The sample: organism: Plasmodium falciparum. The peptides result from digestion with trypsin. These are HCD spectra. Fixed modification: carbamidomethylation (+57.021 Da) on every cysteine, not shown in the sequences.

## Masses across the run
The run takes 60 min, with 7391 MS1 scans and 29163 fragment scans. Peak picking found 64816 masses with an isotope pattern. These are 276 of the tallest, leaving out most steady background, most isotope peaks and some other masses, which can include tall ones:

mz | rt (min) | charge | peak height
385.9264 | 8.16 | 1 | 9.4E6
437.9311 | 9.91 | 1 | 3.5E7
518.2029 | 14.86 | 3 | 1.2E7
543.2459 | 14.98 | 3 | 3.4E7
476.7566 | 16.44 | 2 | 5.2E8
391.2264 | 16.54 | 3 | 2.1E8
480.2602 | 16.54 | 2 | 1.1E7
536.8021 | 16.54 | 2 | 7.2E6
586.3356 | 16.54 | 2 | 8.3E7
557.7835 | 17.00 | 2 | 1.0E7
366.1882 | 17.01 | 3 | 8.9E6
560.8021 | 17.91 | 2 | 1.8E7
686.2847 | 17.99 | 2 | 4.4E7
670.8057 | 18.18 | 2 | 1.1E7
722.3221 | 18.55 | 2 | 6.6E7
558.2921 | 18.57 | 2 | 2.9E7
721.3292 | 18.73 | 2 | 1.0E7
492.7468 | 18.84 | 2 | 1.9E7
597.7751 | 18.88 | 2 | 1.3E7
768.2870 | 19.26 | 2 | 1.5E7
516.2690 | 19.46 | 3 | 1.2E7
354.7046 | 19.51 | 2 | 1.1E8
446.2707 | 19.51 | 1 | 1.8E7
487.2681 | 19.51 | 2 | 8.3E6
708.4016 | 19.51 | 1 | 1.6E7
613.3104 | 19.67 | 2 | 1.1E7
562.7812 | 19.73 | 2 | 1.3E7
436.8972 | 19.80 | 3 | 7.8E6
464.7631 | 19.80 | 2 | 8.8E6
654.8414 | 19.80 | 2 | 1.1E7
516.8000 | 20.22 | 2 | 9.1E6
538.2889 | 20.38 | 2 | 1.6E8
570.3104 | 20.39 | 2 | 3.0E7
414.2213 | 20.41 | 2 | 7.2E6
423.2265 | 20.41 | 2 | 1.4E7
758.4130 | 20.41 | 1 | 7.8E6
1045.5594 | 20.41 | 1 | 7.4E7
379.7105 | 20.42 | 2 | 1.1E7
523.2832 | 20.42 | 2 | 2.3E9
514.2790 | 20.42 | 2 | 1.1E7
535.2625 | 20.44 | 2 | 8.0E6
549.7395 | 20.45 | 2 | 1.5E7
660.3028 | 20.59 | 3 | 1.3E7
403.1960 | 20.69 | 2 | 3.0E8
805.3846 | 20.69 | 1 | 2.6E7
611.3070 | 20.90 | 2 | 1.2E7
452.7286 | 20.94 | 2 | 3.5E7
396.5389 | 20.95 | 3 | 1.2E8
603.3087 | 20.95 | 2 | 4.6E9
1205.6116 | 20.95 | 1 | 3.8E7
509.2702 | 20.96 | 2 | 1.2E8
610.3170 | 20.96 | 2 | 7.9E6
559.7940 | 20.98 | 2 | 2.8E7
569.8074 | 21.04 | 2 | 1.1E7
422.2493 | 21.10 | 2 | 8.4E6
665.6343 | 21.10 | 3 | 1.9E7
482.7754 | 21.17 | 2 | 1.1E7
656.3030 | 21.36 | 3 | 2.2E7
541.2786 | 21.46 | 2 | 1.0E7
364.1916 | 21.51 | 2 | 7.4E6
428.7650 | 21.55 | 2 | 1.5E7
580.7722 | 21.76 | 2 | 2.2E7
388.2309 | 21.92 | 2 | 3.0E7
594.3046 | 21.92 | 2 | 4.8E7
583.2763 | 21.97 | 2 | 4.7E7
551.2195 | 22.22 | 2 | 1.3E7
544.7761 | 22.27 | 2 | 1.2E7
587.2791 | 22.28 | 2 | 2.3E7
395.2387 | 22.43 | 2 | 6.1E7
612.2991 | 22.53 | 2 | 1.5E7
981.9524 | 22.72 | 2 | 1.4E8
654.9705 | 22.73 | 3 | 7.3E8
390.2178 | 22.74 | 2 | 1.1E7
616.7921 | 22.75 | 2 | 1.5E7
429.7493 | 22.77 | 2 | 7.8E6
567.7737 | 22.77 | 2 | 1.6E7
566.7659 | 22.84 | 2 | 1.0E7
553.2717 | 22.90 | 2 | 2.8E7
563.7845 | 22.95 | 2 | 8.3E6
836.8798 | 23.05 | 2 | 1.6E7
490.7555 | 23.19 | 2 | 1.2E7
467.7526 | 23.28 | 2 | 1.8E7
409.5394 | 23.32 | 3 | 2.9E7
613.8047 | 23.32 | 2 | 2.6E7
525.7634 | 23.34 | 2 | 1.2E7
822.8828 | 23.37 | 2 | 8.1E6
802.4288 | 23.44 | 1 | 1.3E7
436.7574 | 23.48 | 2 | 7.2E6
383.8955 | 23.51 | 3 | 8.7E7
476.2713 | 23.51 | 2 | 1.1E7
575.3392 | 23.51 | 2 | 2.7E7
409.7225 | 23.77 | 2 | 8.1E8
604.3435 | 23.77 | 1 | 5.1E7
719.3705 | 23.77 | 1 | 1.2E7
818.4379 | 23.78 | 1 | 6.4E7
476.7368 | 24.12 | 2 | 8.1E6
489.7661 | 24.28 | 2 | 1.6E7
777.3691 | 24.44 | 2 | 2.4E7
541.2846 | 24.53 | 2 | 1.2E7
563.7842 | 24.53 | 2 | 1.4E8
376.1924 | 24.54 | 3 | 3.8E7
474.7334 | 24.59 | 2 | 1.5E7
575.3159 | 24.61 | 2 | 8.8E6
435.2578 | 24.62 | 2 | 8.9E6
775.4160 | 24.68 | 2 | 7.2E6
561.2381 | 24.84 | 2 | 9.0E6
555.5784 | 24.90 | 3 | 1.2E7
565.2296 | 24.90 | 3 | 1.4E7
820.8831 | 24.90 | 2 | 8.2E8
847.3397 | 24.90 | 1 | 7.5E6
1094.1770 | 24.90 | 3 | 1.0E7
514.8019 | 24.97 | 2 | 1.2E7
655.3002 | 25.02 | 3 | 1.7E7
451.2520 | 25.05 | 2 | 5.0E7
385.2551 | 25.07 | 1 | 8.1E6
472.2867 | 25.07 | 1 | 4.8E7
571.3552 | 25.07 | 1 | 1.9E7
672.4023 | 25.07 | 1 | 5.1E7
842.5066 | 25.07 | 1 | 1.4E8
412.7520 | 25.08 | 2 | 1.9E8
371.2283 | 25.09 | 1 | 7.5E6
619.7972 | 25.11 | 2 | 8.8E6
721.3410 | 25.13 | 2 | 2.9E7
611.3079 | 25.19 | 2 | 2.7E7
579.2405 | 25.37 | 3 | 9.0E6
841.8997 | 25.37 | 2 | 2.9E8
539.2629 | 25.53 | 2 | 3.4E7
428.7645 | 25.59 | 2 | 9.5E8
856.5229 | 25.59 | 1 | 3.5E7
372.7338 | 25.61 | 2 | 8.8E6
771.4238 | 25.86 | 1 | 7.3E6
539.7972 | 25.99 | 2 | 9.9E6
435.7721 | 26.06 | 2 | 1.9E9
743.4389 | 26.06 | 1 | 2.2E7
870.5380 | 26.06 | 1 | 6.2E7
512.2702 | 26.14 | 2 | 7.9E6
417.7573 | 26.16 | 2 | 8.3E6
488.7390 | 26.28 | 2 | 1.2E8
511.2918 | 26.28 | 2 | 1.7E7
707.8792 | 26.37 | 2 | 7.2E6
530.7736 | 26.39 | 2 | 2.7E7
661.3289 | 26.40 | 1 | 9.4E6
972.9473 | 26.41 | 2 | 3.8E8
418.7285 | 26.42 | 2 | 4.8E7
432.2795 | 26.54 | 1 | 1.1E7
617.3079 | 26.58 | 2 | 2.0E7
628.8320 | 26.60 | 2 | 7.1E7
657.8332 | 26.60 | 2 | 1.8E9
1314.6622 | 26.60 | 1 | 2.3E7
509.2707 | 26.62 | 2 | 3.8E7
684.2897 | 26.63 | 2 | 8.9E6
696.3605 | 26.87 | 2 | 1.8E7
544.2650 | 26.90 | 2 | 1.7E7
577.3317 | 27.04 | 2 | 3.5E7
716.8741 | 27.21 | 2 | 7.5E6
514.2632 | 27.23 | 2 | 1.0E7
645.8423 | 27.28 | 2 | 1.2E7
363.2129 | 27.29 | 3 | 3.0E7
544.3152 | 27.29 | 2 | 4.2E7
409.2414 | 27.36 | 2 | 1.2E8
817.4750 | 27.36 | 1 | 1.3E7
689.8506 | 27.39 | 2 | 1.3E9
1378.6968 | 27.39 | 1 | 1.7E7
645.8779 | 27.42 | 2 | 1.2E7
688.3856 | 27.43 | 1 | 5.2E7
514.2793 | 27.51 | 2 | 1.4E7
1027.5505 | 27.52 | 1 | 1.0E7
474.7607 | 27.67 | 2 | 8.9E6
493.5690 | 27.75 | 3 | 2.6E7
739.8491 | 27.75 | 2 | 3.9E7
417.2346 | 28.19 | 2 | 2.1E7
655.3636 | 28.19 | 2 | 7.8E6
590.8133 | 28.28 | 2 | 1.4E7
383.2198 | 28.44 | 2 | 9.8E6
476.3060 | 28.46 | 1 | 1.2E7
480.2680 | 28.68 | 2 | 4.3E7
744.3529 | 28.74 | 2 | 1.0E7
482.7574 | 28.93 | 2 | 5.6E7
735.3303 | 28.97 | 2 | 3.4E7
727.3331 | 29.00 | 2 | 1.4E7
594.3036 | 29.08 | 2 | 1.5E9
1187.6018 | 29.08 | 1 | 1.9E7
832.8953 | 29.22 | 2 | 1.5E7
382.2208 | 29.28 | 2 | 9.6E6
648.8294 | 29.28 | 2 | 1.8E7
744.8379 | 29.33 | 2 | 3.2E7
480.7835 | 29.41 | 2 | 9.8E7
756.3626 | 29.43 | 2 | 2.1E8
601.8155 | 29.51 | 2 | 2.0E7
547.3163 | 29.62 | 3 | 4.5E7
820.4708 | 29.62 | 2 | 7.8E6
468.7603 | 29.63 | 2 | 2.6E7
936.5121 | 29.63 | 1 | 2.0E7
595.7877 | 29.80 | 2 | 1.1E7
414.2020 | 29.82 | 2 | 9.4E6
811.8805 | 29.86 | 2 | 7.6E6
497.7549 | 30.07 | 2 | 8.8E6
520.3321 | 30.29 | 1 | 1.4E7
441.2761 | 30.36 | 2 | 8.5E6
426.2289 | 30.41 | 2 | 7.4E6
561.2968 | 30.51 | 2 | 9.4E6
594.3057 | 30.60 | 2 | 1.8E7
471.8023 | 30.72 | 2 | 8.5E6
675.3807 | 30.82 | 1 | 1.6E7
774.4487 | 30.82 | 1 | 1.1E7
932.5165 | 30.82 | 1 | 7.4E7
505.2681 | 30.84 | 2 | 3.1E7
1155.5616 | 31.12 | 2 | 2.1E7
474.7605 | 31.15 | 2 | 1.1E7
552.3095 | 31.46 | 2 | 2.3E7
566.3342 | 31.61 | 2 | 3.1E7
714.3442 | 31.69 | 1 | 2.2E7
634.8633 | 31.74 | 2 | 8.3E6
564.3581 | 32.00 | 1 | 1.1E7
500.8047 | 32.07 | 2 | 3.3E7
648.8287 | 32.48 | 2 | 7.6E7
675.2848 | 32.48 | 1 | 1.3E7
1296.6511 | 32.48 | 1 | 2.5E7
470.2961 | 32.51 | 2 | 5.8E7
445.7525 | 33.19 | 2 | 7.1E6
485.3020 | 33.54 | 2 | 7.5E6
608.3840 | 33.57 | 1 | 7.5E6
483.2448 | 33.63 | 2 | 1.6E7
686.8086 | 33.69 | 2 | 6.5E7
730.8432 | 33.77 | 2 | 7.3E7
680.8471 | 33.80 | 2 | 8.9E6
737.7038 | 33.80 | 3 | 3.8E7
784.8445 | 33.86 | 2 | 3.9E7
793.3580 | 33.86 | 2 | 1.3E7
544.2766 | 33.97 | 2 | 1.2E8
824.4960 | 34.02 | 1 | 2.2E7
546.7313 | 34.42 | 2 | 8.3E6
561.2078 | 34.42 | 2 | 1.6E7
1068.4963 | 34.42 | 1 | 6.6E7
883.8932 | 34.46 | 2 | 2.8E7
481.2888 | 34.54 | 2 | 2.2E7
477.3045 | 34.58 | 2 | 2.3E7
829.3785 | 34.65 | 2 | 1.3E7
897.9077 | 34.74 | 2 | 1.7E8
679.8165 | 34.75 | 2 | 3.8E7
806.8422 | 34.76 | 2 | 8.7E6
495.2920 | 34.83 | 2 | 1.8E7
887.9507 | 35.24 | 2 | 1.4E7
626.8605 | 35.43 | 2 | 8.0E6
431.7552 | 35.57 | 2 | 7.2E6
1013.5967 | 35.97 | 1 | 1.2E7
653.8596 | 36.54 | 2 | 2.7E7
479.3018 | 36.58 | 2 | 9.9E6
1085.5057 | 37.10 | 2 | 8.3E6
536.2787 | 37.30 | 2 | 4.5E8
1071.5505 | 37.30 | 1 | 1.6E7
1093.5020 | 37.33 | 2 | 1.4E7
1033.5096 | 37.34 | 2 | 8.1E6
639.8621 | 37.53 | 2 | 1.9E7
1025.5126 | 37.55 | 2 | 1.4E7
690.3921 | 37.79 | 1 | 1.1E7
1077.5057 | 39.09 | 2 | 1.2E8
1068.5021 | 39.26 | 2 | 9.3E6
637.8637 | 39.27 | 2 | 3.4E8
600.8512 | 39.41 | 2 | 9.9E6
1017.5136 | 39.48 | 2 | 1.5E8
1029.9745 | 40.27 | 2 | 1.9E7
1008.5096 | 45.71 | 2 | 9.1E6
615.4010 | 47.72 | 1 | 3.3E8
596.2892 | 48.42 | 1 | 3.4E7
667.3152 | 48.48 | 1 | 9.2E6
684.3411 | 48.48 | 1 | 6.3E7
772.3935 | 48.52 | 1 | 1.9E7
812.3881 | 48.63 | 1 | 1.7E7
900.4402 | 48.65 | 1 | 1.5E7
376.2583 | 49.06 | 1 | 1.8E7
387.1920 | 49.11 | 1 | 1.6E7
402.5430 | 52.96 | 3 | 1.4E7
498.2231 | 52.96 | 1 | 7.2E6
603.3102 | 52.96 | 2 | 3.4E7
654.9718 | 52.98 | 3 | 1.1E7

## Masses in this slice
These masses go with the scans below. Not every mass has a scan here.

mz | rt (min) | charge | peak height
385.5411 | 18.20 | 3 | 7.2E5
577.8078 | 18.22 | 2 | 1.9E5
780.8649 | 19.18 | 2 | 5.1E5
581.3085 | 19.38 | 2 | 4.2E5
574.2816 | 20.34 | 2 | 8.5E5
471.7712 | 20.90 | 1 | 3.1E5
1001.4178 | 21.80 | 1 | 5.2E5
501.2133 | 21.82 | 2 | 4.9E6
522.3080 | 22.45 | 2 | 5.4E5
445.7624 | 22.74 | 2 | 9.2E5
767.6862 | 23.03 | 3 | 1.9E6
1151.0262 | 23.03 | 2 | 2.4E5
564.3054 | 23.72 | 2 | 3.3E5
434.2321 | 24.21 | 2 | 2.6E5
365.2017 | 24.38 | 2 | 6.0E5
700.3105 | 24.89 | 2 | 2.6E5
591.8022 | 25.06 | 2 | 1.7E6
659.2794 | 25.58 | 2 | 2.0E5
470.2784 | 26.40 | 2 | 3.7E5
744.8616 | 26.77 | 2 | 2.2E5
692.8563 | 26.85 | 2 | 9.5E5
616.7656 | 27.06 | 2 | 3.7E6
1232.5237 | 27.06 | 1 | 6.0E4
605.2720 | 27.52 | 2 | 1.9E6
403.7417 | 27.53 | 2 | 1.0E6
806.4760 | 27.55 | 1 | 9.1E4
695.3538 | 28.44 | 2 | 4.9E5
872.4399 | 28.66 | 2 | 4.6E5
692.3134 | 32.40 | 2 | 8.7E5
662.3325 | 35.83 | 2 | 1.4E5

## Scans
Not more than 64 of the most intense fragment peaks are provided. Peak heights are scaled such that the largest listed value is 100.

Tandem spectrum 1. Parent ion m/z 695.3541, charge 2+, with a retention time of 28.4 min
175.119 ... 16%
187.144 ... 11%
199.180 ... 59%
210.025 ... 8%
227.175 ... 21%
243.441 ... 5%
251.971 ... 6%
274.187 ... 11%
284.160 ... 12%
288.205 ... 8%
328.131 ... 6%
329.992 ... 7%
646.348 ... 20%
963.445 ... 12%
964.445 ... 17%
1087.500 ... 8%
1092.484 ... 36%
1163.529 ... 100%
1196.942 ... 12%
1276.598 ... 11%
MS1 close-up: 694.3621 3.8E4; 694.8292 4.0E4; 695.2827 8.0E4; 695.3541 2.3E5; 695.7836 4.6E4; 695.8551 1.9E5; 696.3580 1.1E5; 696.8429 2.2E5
Peak labels: {"y(11)+": 1163.529, "a(2)+": 199.180, "y(10)+": 1092.484, "b(2)+": 227.175, "y(6)+": 646.348, "y(1)+": 175.119, "y(9)+": 963.445, "y(2)+": 274.187, "y(12)+": 1276.598}
Call: ILAED[Dehydrated]GYSGVEVR
Probability: 85%
Lower-ranked matches: none close

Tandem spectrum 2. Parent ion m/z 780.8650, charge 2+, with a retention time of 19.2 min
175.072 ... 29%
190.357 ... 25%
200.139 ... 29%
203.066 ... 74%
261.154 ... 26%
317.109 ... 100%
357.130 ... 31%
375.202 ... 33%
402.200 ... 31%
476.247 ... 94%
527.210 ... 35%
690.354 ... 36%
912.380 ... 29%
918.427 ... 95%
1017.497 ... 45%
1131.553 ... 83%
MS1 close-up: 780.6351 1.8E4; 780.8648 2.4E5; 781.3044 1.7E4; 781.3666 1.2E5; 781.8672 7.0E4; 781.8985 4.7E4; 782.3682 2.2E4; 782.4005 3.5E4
Peak labels: {"b(3)+": 317.109, "y(8)+": 918.427, "y(4)+": 476.247, "y(10)+": 1131.553, "b(2)+": 203.066, "y(9)+": 1017.497, "b(5)-NH3+": 527.210, "y(3)+": 375.202, "a(2)+": 175.072, "y(2)+": 261.154}
Call: SDNINVNNDVTNNK
Probability: 99%
Lower-ranked matches: none close

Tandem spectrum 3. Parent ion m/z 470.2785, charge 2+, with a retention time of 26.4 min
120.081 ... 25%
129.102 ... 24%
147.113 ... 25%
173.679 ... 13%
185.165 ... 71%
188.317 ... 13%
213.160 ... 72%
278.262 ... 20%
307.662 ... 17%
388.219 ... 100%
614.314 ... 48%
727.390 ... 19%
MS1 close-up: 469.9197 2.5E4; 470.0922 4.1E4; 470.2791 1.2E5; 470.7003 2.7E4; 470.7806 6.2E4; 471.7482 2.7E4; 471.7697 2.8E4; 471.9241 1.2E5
Peak labels: {"y(4)+": 388.219, "b(2)+": 213.160, "a(2)+": 185.165, "y(6)+": 614.314, "y(1)+": 147.113, "y(1)-H2O+": 129.102, "y(6)++": 307.662}
Call: VLLPEPGSK
Probability: 99%
Lower-ranked matches: none close

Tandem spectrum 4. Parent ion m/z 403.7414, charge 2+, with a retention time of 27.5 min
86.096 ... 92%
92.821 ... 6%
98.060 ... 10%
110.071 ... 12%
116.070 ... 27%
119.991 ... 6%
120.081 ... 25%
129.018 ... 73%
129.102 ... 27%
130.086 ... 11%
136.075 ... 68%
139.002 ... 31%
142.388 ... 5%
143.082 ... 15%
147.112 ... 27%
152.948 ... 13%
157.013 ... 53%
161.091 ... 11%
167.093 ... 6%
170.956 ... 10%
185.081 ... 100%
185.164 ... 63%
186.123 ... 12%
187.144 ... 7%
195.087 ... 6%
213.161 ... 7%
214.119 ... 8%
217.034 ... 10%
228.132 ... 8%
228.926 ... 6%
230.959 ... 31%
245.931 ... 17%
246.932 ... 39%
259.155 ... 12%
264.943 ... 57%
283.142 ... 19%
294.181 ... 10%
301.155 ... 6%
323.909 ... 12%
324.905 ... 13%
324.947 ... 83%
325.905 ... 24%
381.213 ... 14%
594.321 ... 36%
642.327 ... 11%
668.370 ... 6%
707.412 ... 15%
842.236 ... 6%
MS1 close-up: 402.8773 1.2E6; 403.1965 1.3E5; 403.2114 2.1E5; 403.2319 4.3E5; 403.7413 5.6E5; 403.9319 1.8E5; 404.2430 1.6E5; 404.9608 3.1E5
Peak labels: {"imm L/I": 86.096, "a(2)+": 185.164, "y(5)+": 594.321, "y(1)+": 147.112, "y(1)-H2O+": 129.102, "imm F": 120.081, "y(6)+": 707.412, "y(3)+": 381.213, "y(1)-NH3+": 130.086, "y(2)+": 294.181, "b(2)+": 213.161}
Call: VINVSFK
Probability: 95%
Lower-ranked matches: none close

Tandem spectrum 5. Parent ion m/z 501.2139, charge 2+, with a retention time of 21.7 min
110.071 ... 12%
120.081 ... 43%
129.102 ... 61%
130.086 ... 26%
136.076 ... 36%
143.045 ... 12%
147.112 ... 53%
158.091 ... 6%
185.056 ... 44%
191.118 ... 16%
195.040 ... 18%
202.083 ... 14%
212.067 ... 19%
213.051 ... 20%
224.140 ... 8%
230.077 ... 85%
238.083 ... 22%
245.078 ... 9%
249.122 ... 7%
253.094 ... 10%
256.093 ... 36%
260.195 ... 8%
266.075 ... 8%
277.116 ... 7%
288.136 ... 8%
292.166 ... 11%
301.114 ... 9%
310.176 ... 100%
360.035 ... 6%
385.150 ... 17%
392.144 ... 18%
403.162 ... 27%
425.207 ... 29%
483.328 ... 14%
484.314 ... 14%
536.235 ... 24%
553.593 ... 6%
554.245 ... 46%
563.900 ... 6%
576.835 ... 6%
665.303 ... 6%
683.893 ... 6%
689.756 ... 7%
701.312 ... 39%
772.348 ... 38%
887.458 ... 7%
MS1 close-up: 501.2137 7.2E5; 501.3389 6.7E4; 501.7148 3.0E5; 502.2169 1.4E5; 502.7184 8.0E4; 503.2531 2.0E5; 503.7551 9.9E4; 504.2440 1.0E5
Peak labels: {"y(2)+": 310.176, "b(2)+": 230.077, "y(1)-H2O+": 129.102, "y(1)+": 147.112, "y(4)+": 554.245, "imm F": 120.081, "y(5)+": 701.312, "y(6)+": 772.348, "imm Y": 136.076, "y(3)+": 425.207, "y(1)-NH3+": 130.086, "y(4)-H2O+": 536.235, "b(2)-NH3+": 213.051, "b(2)-H2O+": 212.067, "internal FED": 392.144, "a(2)+": 202.083, "y(2)-H2O+": 292.166, "internal ED": 245.078, "b(3)+": 301.114, "internal FE-CO": 249.122, "internal FE": 277.116}
Call: DNAFEDYK
Probability: 99%
Lower-ranked matches: none close

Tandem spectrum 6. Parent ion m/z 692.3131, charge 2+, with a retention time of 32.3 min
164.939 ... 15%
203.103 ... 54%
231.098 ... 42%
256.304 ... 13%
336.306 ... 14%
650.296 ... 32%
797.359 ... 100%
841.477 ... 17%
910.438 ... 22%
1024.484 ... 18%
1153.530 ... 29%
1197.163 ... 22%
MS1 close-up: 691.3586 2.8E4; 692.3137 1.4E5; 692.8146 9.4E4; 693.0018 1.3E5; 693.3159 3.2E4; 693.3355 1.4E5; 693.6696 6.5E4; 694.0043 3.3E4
Peak labels: {"y(6)+": 797.359, "a(2)+": 203.103, "b(2)+": 231.098, "y(5)+": 650.296, "y(9)+": 1153.530, "y(7)+": 910.438, "y(8)+": 1024.484}
Call: TEENIFENMTR
Probability: 99%
Lower-ranked matches: none close

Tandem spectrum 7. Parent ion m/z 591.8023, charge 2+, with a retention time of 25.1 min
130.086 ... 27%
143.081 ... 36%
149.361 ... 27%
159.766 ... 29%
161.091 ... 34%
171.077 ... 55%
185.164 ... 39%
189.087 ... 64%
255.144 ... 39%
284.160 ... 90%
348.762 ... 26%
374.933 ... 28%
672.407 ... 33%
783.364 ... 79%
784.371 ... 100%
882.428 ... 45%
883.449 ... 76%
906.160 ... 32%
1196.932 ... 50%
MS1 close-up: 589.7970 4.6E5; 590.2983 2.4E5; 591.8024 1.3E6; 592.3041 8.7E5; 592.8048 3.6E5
Peak labels: -
Call: no confident match

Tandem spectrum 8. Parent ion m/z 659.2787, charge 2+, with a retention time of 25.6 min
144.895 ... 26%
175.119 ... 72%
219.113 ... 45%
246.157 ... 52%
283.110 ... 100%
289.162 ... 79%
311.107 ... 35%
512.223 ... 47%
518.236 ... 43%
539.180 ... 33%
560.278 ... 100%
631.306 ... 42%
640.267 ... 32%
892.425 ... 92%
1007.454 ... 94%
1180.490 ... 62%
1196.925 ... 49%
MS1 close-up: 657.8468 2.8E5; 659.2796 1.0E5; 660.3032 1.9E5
Peak labels: {"a(2)+": 283.110, "y(9)+": 1007.454, "y(8)+": 892.425, "y(2)+": 289.162, "y(1)+": 175.119, "y(4)+": 518.236, "b(2)+": 311.107}
Call: M[Oxidation]YDGGFLNDNR
Probability: 99%
Lower-ranked matches: none close

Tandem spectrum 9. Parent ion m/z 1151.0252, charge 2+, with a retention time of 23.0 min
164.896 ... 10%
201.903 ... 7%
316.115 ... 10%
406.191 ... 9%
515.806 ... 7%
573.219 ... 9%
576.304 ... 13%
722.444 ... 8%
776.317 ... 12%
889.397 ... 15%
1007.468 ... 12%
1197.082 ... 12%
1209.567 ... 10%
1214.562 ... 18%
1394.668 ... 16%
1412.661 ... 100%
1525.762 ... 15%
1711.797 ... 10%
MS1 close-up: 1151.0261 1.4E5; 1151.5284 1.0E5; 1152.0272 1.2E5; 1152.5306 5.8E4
Peak labels: {"y(14)+": 1412.661, "y(12)+": 1214.562, "y(14)-H2O+": 1394.668, "y(15)+": 1525.762, "b(9)+": 889.397, "y(6)+": 576.304, "b(8)+": 776.317, "b(3)+": 316.115, "b(6)-H2O+": 573.219, "y(4)+": 406.191}
Call: DAESSTGQIPTPTESSHGISDGK
Probability: 90%
Lower-ranked matches: none close

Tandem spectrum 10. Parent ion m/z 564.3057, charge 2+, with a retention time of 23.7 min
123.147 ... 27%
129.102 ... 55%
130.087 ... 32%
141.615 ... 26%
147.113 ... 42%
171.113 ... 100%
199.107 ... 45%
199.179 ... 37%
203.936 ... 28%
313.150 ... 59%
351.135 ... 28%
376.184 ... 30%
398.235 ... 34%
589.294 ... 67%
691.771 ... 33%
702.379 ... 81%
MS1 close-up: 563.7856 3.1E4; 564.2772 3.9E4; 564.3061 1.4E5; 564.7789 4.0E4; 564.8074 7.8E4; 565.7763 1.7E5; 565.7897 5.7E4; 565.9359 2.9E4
Peak labels: {"a(2)+": 171.113, "y(6)+": 702.379, "y(5)+": 589.294, "b(3)+": 313.150, "y(1)-H2O+": 129.102, "b(2)+": 199.107, "y(1)+": 147.113, "y(1)-NH3+": 130.087, "y(3)+": 376.184}
Call: PTNIINVNDK
Probability: 99%
Lower-ranked matches: none close

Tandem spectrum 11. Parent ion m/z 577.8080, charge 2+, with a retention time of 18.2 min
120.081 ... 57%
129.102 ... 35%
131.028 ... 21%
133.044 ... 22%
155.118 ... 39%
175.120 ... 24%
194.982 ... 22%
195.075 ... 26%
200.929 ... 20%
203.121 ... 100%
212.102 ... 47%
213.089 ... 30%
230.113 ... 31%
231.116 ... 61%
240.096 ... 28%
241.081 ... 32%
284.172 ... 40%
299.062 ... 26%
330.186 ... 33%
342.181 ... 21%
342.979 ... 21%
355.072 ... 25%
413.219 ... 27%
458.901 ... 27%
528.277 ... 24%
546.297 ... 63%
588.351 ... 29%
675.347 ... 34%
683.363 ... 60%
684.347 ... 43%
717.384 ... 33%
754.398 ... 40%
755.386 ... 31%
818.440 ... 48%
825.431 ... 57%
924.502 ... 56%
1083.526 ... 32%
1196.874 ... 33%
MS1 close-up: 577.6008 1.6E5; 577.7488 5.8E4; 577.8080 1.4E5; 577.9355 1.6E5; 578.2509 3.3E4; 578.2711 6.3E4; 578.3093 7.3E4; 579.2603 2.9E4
Peak labels: {"a(2)+": 203.121, "y(5)+": 546.297, "b(2)+": 231.116, "y(6)+": 683.363, "y(8)+": 825.431, "y(9)+": 924.502, "y(7)+": 754.398, "b(3)+": 330.186, "y(8)++": 413.219, "y(1)+": 175.120, "y(10)++": 528.277, "y(6)++": 342.181}
Call: VMVAAHGNSLR
Probability: 99%
Lower-ranked matches: none close

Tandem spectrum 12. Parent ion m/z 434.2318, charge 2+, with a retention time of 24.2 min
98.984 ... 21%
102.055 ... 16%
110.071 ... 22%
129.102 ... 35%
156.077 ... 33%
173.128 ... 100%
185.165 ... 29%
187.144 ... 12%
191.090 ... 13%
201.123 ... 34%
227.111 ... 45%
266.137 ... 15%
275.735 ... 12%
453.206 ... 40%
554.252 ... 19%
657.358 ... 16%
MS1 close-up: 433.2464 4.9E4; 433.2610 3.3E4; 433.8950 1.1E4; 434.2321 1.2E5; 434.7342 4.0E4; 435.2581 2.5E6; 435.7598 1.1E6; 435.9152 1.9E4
Peak labels: {"a(2)+": 173.128, "y(2)+": 227.111, "y(4)+": 453.206, "b(2)+": 201.123, "y(1)+": 156.077, "imm H": 110.071, "y(5)+": 554.252, "imm E": 102.055}
Call: SLLTPEAH
Probability: 99%
Lower-ranked matches: none close

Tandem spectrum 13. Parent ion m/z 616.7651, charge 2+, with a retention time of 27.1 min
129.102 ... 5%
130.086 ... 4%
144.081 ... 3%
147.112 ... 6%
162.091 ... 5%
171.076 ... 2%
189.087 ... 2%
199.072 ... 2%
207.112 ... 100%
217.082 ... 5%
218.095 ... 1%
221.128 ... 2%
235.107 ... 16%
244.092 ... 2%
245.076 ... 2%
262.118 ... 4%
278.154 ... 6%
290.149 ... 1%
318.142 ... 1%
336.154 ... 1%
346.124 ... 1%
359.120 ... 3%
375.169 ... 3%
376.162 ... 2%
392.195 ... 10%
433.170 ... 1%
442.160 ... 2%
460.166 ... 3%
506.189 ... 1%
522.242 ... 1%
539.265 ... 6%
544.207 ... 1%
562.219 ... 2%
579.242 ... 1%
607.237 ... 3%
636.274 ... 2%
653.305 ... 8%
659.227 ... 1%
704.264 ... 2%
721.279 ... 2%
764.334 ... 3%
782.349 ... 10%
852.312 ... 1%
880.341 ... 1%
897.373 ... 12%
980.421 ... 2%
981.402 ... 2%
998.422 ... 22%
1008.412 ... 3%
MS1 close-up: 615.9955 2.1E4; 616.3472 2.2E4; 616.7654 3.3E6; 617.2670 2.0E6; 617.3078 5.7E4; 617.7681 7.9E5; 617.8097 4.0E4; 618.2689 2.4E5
Peak labels: {"a(2)+": 207.112, "y(8)+": 998.422, "b(2)+": 235.107, "y(7)+": 897.373, "y(6)+": 782.349, "y(3)+": 392.195, "y(5)+": 653.305, "y(4)+": 539.265, "y(1)+": 147.112, "y(2)+": 278.154, "internal TD": 217.082, "y(1)-H2O+": 129.102, "internal NF": 262.118, "y(1)-NH3+": 130.086, "y(3)-NH3+": 375.169, "y(6)-H2O+": 764.334, "internal DEN": 359.120, "internal TDEN": 460.166, "internal TD-CO": 189.087, "internal NFN": 376.162, "y(8)-NH3+": 981.402, "internal DE": 245.076, "y(5)-NH3+": 636.274, "internal TD-H2O": 199.072, "internal EN": 244.092, "b(3)+": 336.154, "b(3)-H2O+": 318.142, "internal TDE": 346.124, "y(4)-NH3+": 522.242, "internal DENF": 506.189, "b(4)-H2O+": 433.170, "y(7)-NH3+": 880.341}
Call: SFTDENFNMK
Probability: 99%
Lower-ranked matches: none close

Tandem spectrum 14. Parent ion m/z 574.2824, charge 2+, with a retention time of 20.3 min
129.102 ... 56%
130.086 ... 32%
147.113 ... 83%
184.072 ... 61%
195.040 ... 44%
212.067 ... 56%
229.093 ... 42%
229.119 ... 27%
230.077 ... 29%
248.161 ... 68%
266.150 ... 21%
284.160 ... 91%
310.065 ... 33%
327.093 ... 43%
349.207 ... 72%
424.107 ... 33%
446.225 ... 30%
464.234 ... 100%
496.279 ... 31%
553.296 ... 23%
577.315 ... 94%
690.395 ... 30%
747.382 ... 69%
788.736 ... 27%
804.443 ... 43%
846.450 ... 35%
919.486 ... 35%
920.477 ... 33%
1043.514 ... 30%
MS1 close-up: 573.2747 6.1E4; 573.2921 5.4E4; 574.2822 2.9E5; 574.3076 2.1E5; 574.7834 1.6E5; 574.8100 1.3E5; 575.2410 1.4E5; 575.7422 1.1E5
Peak labels: {"y(4)+": 464.234, "y(5)+": 577.315, "y(1)+": 147.113, "y(3)+": 349.207, "y(2)+": 248.161, "y(1)-H2O+": 129.102, "b(2)-NH3+": 212.067, "y(7)+": 804.443, "b(3)-NH3+": 327.093, "b(2)+": 229.093, "y(8)+": 919.486, "y(1)-NH3+": 130.086, "y(4)-H2O+": 446.225, "y(6)+": 690.395, "internal ND": 230.077, "internal ID": 229.119}
Call: NNDNIIDTTK
Probability: 99%
Lower-ranked matches: none close

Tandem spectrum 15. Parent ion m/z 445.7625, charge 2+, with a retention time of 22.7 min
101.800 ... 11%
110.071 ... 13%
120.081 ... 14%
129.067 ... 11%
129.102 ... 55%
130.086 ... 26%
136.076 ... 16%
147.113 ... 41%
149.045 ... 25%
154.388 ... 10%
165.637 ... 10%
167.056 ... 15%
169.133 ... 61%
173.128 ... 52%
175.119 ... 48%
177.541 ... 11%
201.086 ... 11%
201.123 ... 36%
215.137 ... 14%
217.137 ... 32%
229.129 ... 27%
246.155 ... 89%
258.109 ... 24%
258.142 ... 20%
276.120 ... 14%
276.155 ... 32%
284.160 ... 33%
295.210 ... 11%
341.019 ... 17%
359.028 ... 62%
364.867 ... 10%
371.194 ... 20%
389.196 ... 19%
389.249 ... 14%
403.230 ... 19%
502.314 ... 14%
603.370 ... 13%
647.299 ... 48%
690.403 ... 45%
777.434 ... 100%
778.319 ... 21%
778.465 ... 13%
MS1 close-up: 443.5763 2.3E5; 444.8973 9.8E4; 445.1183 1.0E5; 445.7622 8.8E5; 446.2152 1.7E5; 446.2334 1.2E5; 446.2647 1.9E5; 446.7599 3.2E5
Peak labels: {"y(7)+": 777.434, "y(1)-H2O+": 129.102, "a(2)+": 173.128, "y(6)+": 690.403, "y(1)+": 147.113, "b(2)+": 201.123, "y(2)+": 276.155, "y(1)-NH3+": 130.086, "internal SST-H2O": 258.109, "y(2)-H2O+": 258.142, "b(4)-H2O+": 371.194, "internal SST": 276.120, "y(5)+": 603.370}
Call: ISSTLIEK
Probability: 99%
Lower-ranked matches: none close

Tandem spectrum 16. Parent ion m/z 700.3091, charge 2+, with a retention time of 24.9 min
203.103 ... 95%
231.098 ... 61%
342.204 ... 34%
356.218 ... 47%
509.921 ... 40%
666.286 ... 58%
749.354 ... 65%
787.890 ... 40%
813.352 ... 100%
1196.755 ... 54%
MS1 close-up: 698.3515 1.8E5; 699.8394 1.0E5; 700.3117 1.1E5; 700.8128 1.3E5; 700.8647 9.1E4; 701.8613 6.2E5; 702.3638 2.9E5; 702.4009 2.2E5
Against scan 6, this peptide measures about 15.99 Da heavier. Recurring here: scan 6's b(2)+. Moved by the same mass: scan 6's y(5)+ to 666.286, y(6)+ to 813.352.
Peak labels: {"y(6)+": 813.352, "a(2)+": 203.103, "y(6)-CH4SO+": 749.354, "b(2)+": 231.098, "y(5)+": 666.286}
Call: TEENIFENM[Oxidation]TR
Probability: 90%
Lower-ranked matches: none close

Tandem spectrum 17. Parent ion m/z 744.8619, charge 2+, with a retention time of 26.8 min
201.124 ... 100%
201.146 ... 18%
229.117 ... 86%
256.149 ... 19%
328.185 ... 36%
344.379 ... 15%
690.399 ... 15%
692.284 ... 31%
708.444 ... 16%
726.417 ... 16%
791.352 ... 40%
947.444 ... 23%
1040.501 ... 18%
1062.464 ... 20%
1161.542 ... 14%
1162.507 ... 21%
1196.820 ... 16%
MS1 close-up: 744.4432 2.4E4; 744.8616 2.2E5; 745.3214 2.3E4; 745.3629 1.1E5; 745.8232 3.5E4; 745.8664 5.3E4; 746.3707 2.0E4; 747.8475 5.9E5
Peak labels: {"a(2)+": 201.124, "b(2)+": 229.117, "y(7)+": 791.352, "b(3)+": 328.185, "y(6)+": 692.284, "y(9)+": 947.444, "y(10)+": 1062.464, "y(11)+": 1161.542}
Call: DIVVDGVVNNDDSK
Probability: 90%
Lower-ranked matches: none close

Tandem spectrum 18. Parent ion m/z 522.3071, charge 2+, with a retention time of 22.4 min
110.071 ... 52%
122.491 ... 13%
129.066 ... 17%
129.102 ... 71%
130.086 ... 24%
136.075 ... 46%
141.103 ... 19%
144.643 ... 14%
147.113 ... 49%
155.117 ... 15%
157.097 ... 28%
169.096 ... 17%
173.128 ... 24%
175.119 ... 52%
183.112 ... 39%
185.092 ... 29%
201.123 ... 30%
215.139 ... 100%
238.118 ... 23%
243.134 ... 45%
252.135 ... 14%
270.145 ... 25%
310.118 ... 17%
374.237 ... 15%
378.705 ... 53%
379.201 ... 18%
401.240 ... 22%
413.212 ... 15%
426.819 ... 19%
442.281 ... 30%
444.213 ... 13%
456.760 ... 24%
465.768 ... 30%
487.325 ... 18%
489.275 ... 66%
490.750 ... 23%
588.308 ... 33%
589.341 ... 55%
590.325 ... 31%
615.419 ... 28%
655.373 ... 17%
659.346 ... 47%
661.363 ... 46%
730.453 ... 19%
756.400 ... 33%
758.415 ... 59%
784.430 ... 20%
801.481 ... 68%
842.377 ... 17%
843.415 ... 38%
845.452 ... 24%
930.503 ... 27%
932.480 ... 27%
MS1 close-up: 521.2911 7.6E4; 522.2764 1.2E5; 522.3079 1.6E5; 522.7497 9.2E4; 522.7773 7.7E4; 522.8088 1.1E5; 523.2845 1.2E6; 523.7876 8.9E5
Peak labels: {"a(2)+": 215.139, "y(1)-H2O+": 129.102, "y(7)+": 801.481, "y(1)+": 147.113, "b(2)+": 243.134, "y(8)++": 465.768, "y(5)+": 615.419, "b(5)-H2O++": 270.145, "y(8)-H2O++": 456.760, "y(1)-NH3+": 130.086, "y(7)++": 401.240, "b(7)+": 784.430, "y(6)+": 730.453, "y(4)+": 487.325, "y(3)+": 374.237}
Call: LEADKLNIK
Probability: 99%
Lower-ranked matches: none close
Further peaks fit a co-eluting peptide: LSSPATLNSR, charge 2, m/z 523.28; its peaks: y(1)+ 175.119, b(2)+ 201.123, y(4)+ 489.275, y(5)+ 590.325, y(6)+ 661.363, y(7)+ 758.415, y(8)+ 845.452, y(9)+ 932.480

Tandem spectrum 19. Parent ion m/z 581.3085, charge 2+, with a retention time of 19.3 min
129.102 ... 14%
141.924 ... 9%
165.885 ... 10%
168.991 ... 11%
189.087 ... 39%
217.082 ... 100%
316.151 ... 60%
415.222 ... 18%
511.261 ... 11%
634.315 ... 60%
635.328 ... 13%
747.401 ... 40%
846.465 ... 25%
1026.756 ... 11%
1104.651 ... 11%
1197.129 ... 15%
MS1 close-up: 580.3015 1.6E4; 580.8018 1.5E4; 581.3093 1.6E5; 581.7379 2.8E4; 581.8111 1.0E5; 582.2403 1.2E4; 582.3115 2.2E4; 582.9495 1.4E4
Peak labels: {"b(2)+": 217.082, "b(3)+": 316.151, "y(7)+": 634.315, "y(8)+": 747.401, "a(2)+": 189.087, "y(9)+": 846.465, "b(4)+": 415.222, "y(1)-H2O+": 129.102}
Call: SEVVIGSGNTAK
Probability: 90%
Lower-ranked matches: none close

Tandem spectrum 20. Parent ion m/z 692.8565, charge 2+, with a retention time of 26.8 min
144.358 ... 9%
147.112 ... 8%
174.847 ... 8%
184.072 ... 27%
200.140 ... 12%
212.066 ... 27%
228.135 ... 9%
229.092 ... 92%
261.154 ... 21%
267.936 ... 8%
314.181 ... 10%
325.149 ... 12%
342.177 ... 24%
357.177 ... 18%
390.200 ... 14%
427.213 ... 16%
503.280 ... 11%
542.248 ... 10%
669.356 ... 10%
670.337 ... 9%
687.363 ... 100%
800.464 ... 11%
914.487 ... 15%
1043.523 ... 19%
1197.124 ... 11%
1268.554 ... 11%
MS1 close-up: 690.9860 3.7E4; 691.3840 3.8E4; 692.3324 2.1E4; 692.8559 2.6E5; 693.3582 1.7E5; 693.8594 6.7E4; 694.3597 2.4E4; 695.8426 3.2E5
Peak labels: {"y(6)+": 687.363, "b(2)+": 229.092, "b(2)-NH3+": 212.066, "b(3)+": 342.177, "y(2)+": 261.154, "y(9)+": 1043.523, "internal NIE": 357.177, "y(8)+": 914.487, "y(3)+": 390.200, "b(3)-NH3+": 325.149, "internal NI-CO": 200.140, "y(4)+": 503.280, "a(3)+": 314.181, "y(6)-H2O+": 669.356, "internal NI": 228.135, "y(6)-NH3+": 670.337, "y(1)+": 147.112}
Call: NNIENIPSIENK
Probability: 99%
Lower-ranked matches: none close

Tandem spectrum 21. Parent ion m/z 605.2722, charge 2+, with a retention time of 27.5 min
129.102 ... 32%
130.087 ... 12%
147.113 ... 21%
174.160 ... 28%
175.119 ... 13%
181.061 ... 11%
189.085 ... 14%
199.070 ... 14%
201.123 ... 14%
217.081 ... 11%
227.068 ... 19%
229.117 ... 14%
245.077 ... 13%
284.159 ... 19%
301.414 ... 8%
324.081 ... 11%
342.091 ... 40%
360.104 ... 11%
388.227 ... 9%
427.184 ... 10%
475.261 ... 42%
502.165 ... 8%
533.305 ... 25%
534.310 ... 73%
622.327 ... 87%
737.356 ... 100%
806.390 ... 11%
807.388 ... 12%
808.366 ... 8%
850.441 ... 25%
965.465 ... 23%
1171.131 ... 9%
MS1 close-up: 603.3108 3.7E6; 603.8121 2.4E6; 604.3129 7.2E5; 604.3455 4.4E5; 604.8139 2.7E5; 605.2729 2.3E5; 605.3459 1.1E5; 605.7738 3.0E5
Peak labels: {"y(6)+": 737.356, "y(5)+": 622.327, "y(4)+": 475.261, "b(3)-H2O+": 342.091, "y(7)+": 850.441, "y(8)+": 965.465, "b(2)-H2O+": 227.068, "internal DL-CO": 201.123, "internal DL": 229.117, "b(2)+": 245.077, "y(1)+": 175.119, "a(2)+": 217.081, "b(3)+": 360.104, "y(3)+": 388.227}
Call: EDDLDFSNVR
Probability: 99%
Lower-ranked matches: none close

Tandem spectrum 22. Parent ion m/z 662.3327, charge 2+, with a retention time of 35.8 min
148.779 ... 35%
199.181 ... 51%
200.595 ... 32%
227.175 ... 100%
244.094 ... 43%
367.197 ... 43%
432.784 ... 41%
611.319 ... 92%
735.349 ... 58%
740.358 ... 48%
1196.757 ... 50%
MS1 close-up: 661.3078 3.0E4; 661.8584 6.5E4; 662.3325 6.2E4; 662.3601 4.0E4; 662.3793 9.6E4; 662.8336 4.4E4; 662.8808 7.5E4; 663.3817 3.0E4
Peak labels: {"y(5)+": 611.319, "y(6)+": 740.358, "b(2)+": 244.094, "y(3)+": 367.197}
Call: NENILEPFGYK
Probability: 90%
Lower-ranked matches: none close

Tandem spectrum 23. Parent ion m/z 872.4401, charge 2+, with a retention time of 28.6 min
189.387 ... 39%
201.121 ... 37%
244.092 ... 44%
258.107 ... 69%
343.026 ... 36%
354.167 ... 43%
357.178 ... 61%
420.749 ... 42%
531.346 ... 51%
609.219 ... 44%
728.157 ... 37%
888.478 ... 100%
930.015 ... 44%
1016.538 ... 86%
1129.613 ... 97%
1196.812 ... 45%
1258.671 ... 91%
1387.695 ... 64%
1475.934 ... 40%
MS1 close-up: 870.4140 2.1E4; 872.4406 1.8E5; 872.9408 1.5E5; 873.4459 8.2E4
Peak labels: {"y(8)+": 888.478, "y(10)+": 1129.613, "y(11)+": 1258.671, "y(9)+": 1016.538, "internal QE": 258.107, "y(12)+": 1387.695, "b(3)+": 357.178, "y(5)+": 531.346, "internal DQ": 244.092, "a(2)+": 201.121}
Call: IDQEELQNNESALIK
Probability: 90%
Lower-ranked matches: none close

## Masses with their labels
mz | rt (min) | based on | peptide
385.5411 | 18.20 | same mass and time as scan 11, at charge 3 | VMVAAHGNSLR
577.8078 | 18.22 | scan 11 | VMVAAHGNSLR
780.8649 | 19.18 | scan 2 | SDNINVNNDVTNNK
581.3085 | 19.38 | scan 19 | SEVVIGSGNTAK
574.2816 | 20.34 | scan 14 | NNDNIIDTTK
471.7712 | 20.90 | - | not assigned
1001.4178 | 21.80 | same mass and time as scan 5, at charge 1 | DNAFEDYK
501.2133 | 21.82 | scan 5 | DNAFEDYK
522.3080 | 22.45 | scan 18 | LEADKLNIK
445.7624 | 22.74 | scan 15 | ISSTLIEK
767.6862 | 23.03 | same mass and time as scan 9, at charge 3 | DAESSTGQIPTPTESSHGISDGK
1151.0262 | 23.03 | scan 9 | DAESSTGQIPTPTESSHGISDGK
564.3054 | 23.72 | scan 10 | PTNIINVNDK
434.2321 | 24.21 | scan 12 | SLLTPEAH
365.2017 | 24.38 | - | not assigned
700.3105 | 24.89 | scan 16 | TEENIFENM[Oxidation]TR
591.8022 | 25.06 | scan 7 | not assigned
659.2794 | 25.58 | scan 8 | M[Oxidation]YDGGFLNDNR
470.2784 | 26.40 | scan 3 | VLLPEPGSK
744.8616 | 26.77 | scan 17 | DIVVDGVVNNDDSK
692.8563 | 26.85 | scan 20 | NNIENIPSIENK
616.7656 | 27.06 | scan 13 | SFTDENFNMK
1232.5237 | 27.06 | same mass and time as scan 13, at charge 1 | SFTDENFNMK
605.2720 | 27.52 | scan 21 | EDDLDFSNVR
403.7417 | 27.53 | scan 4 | VINVSFK
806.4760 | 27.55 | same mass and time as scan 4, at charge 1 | VINVSFK
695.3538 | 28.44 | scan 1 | ILAED[Dehydrated]GYSGVEVR
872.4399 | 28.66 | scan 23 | IDQEELQNNESALIK
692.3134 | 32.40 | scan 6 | TEENIFENMTR
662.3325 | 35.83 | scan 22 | NENILEPFGYK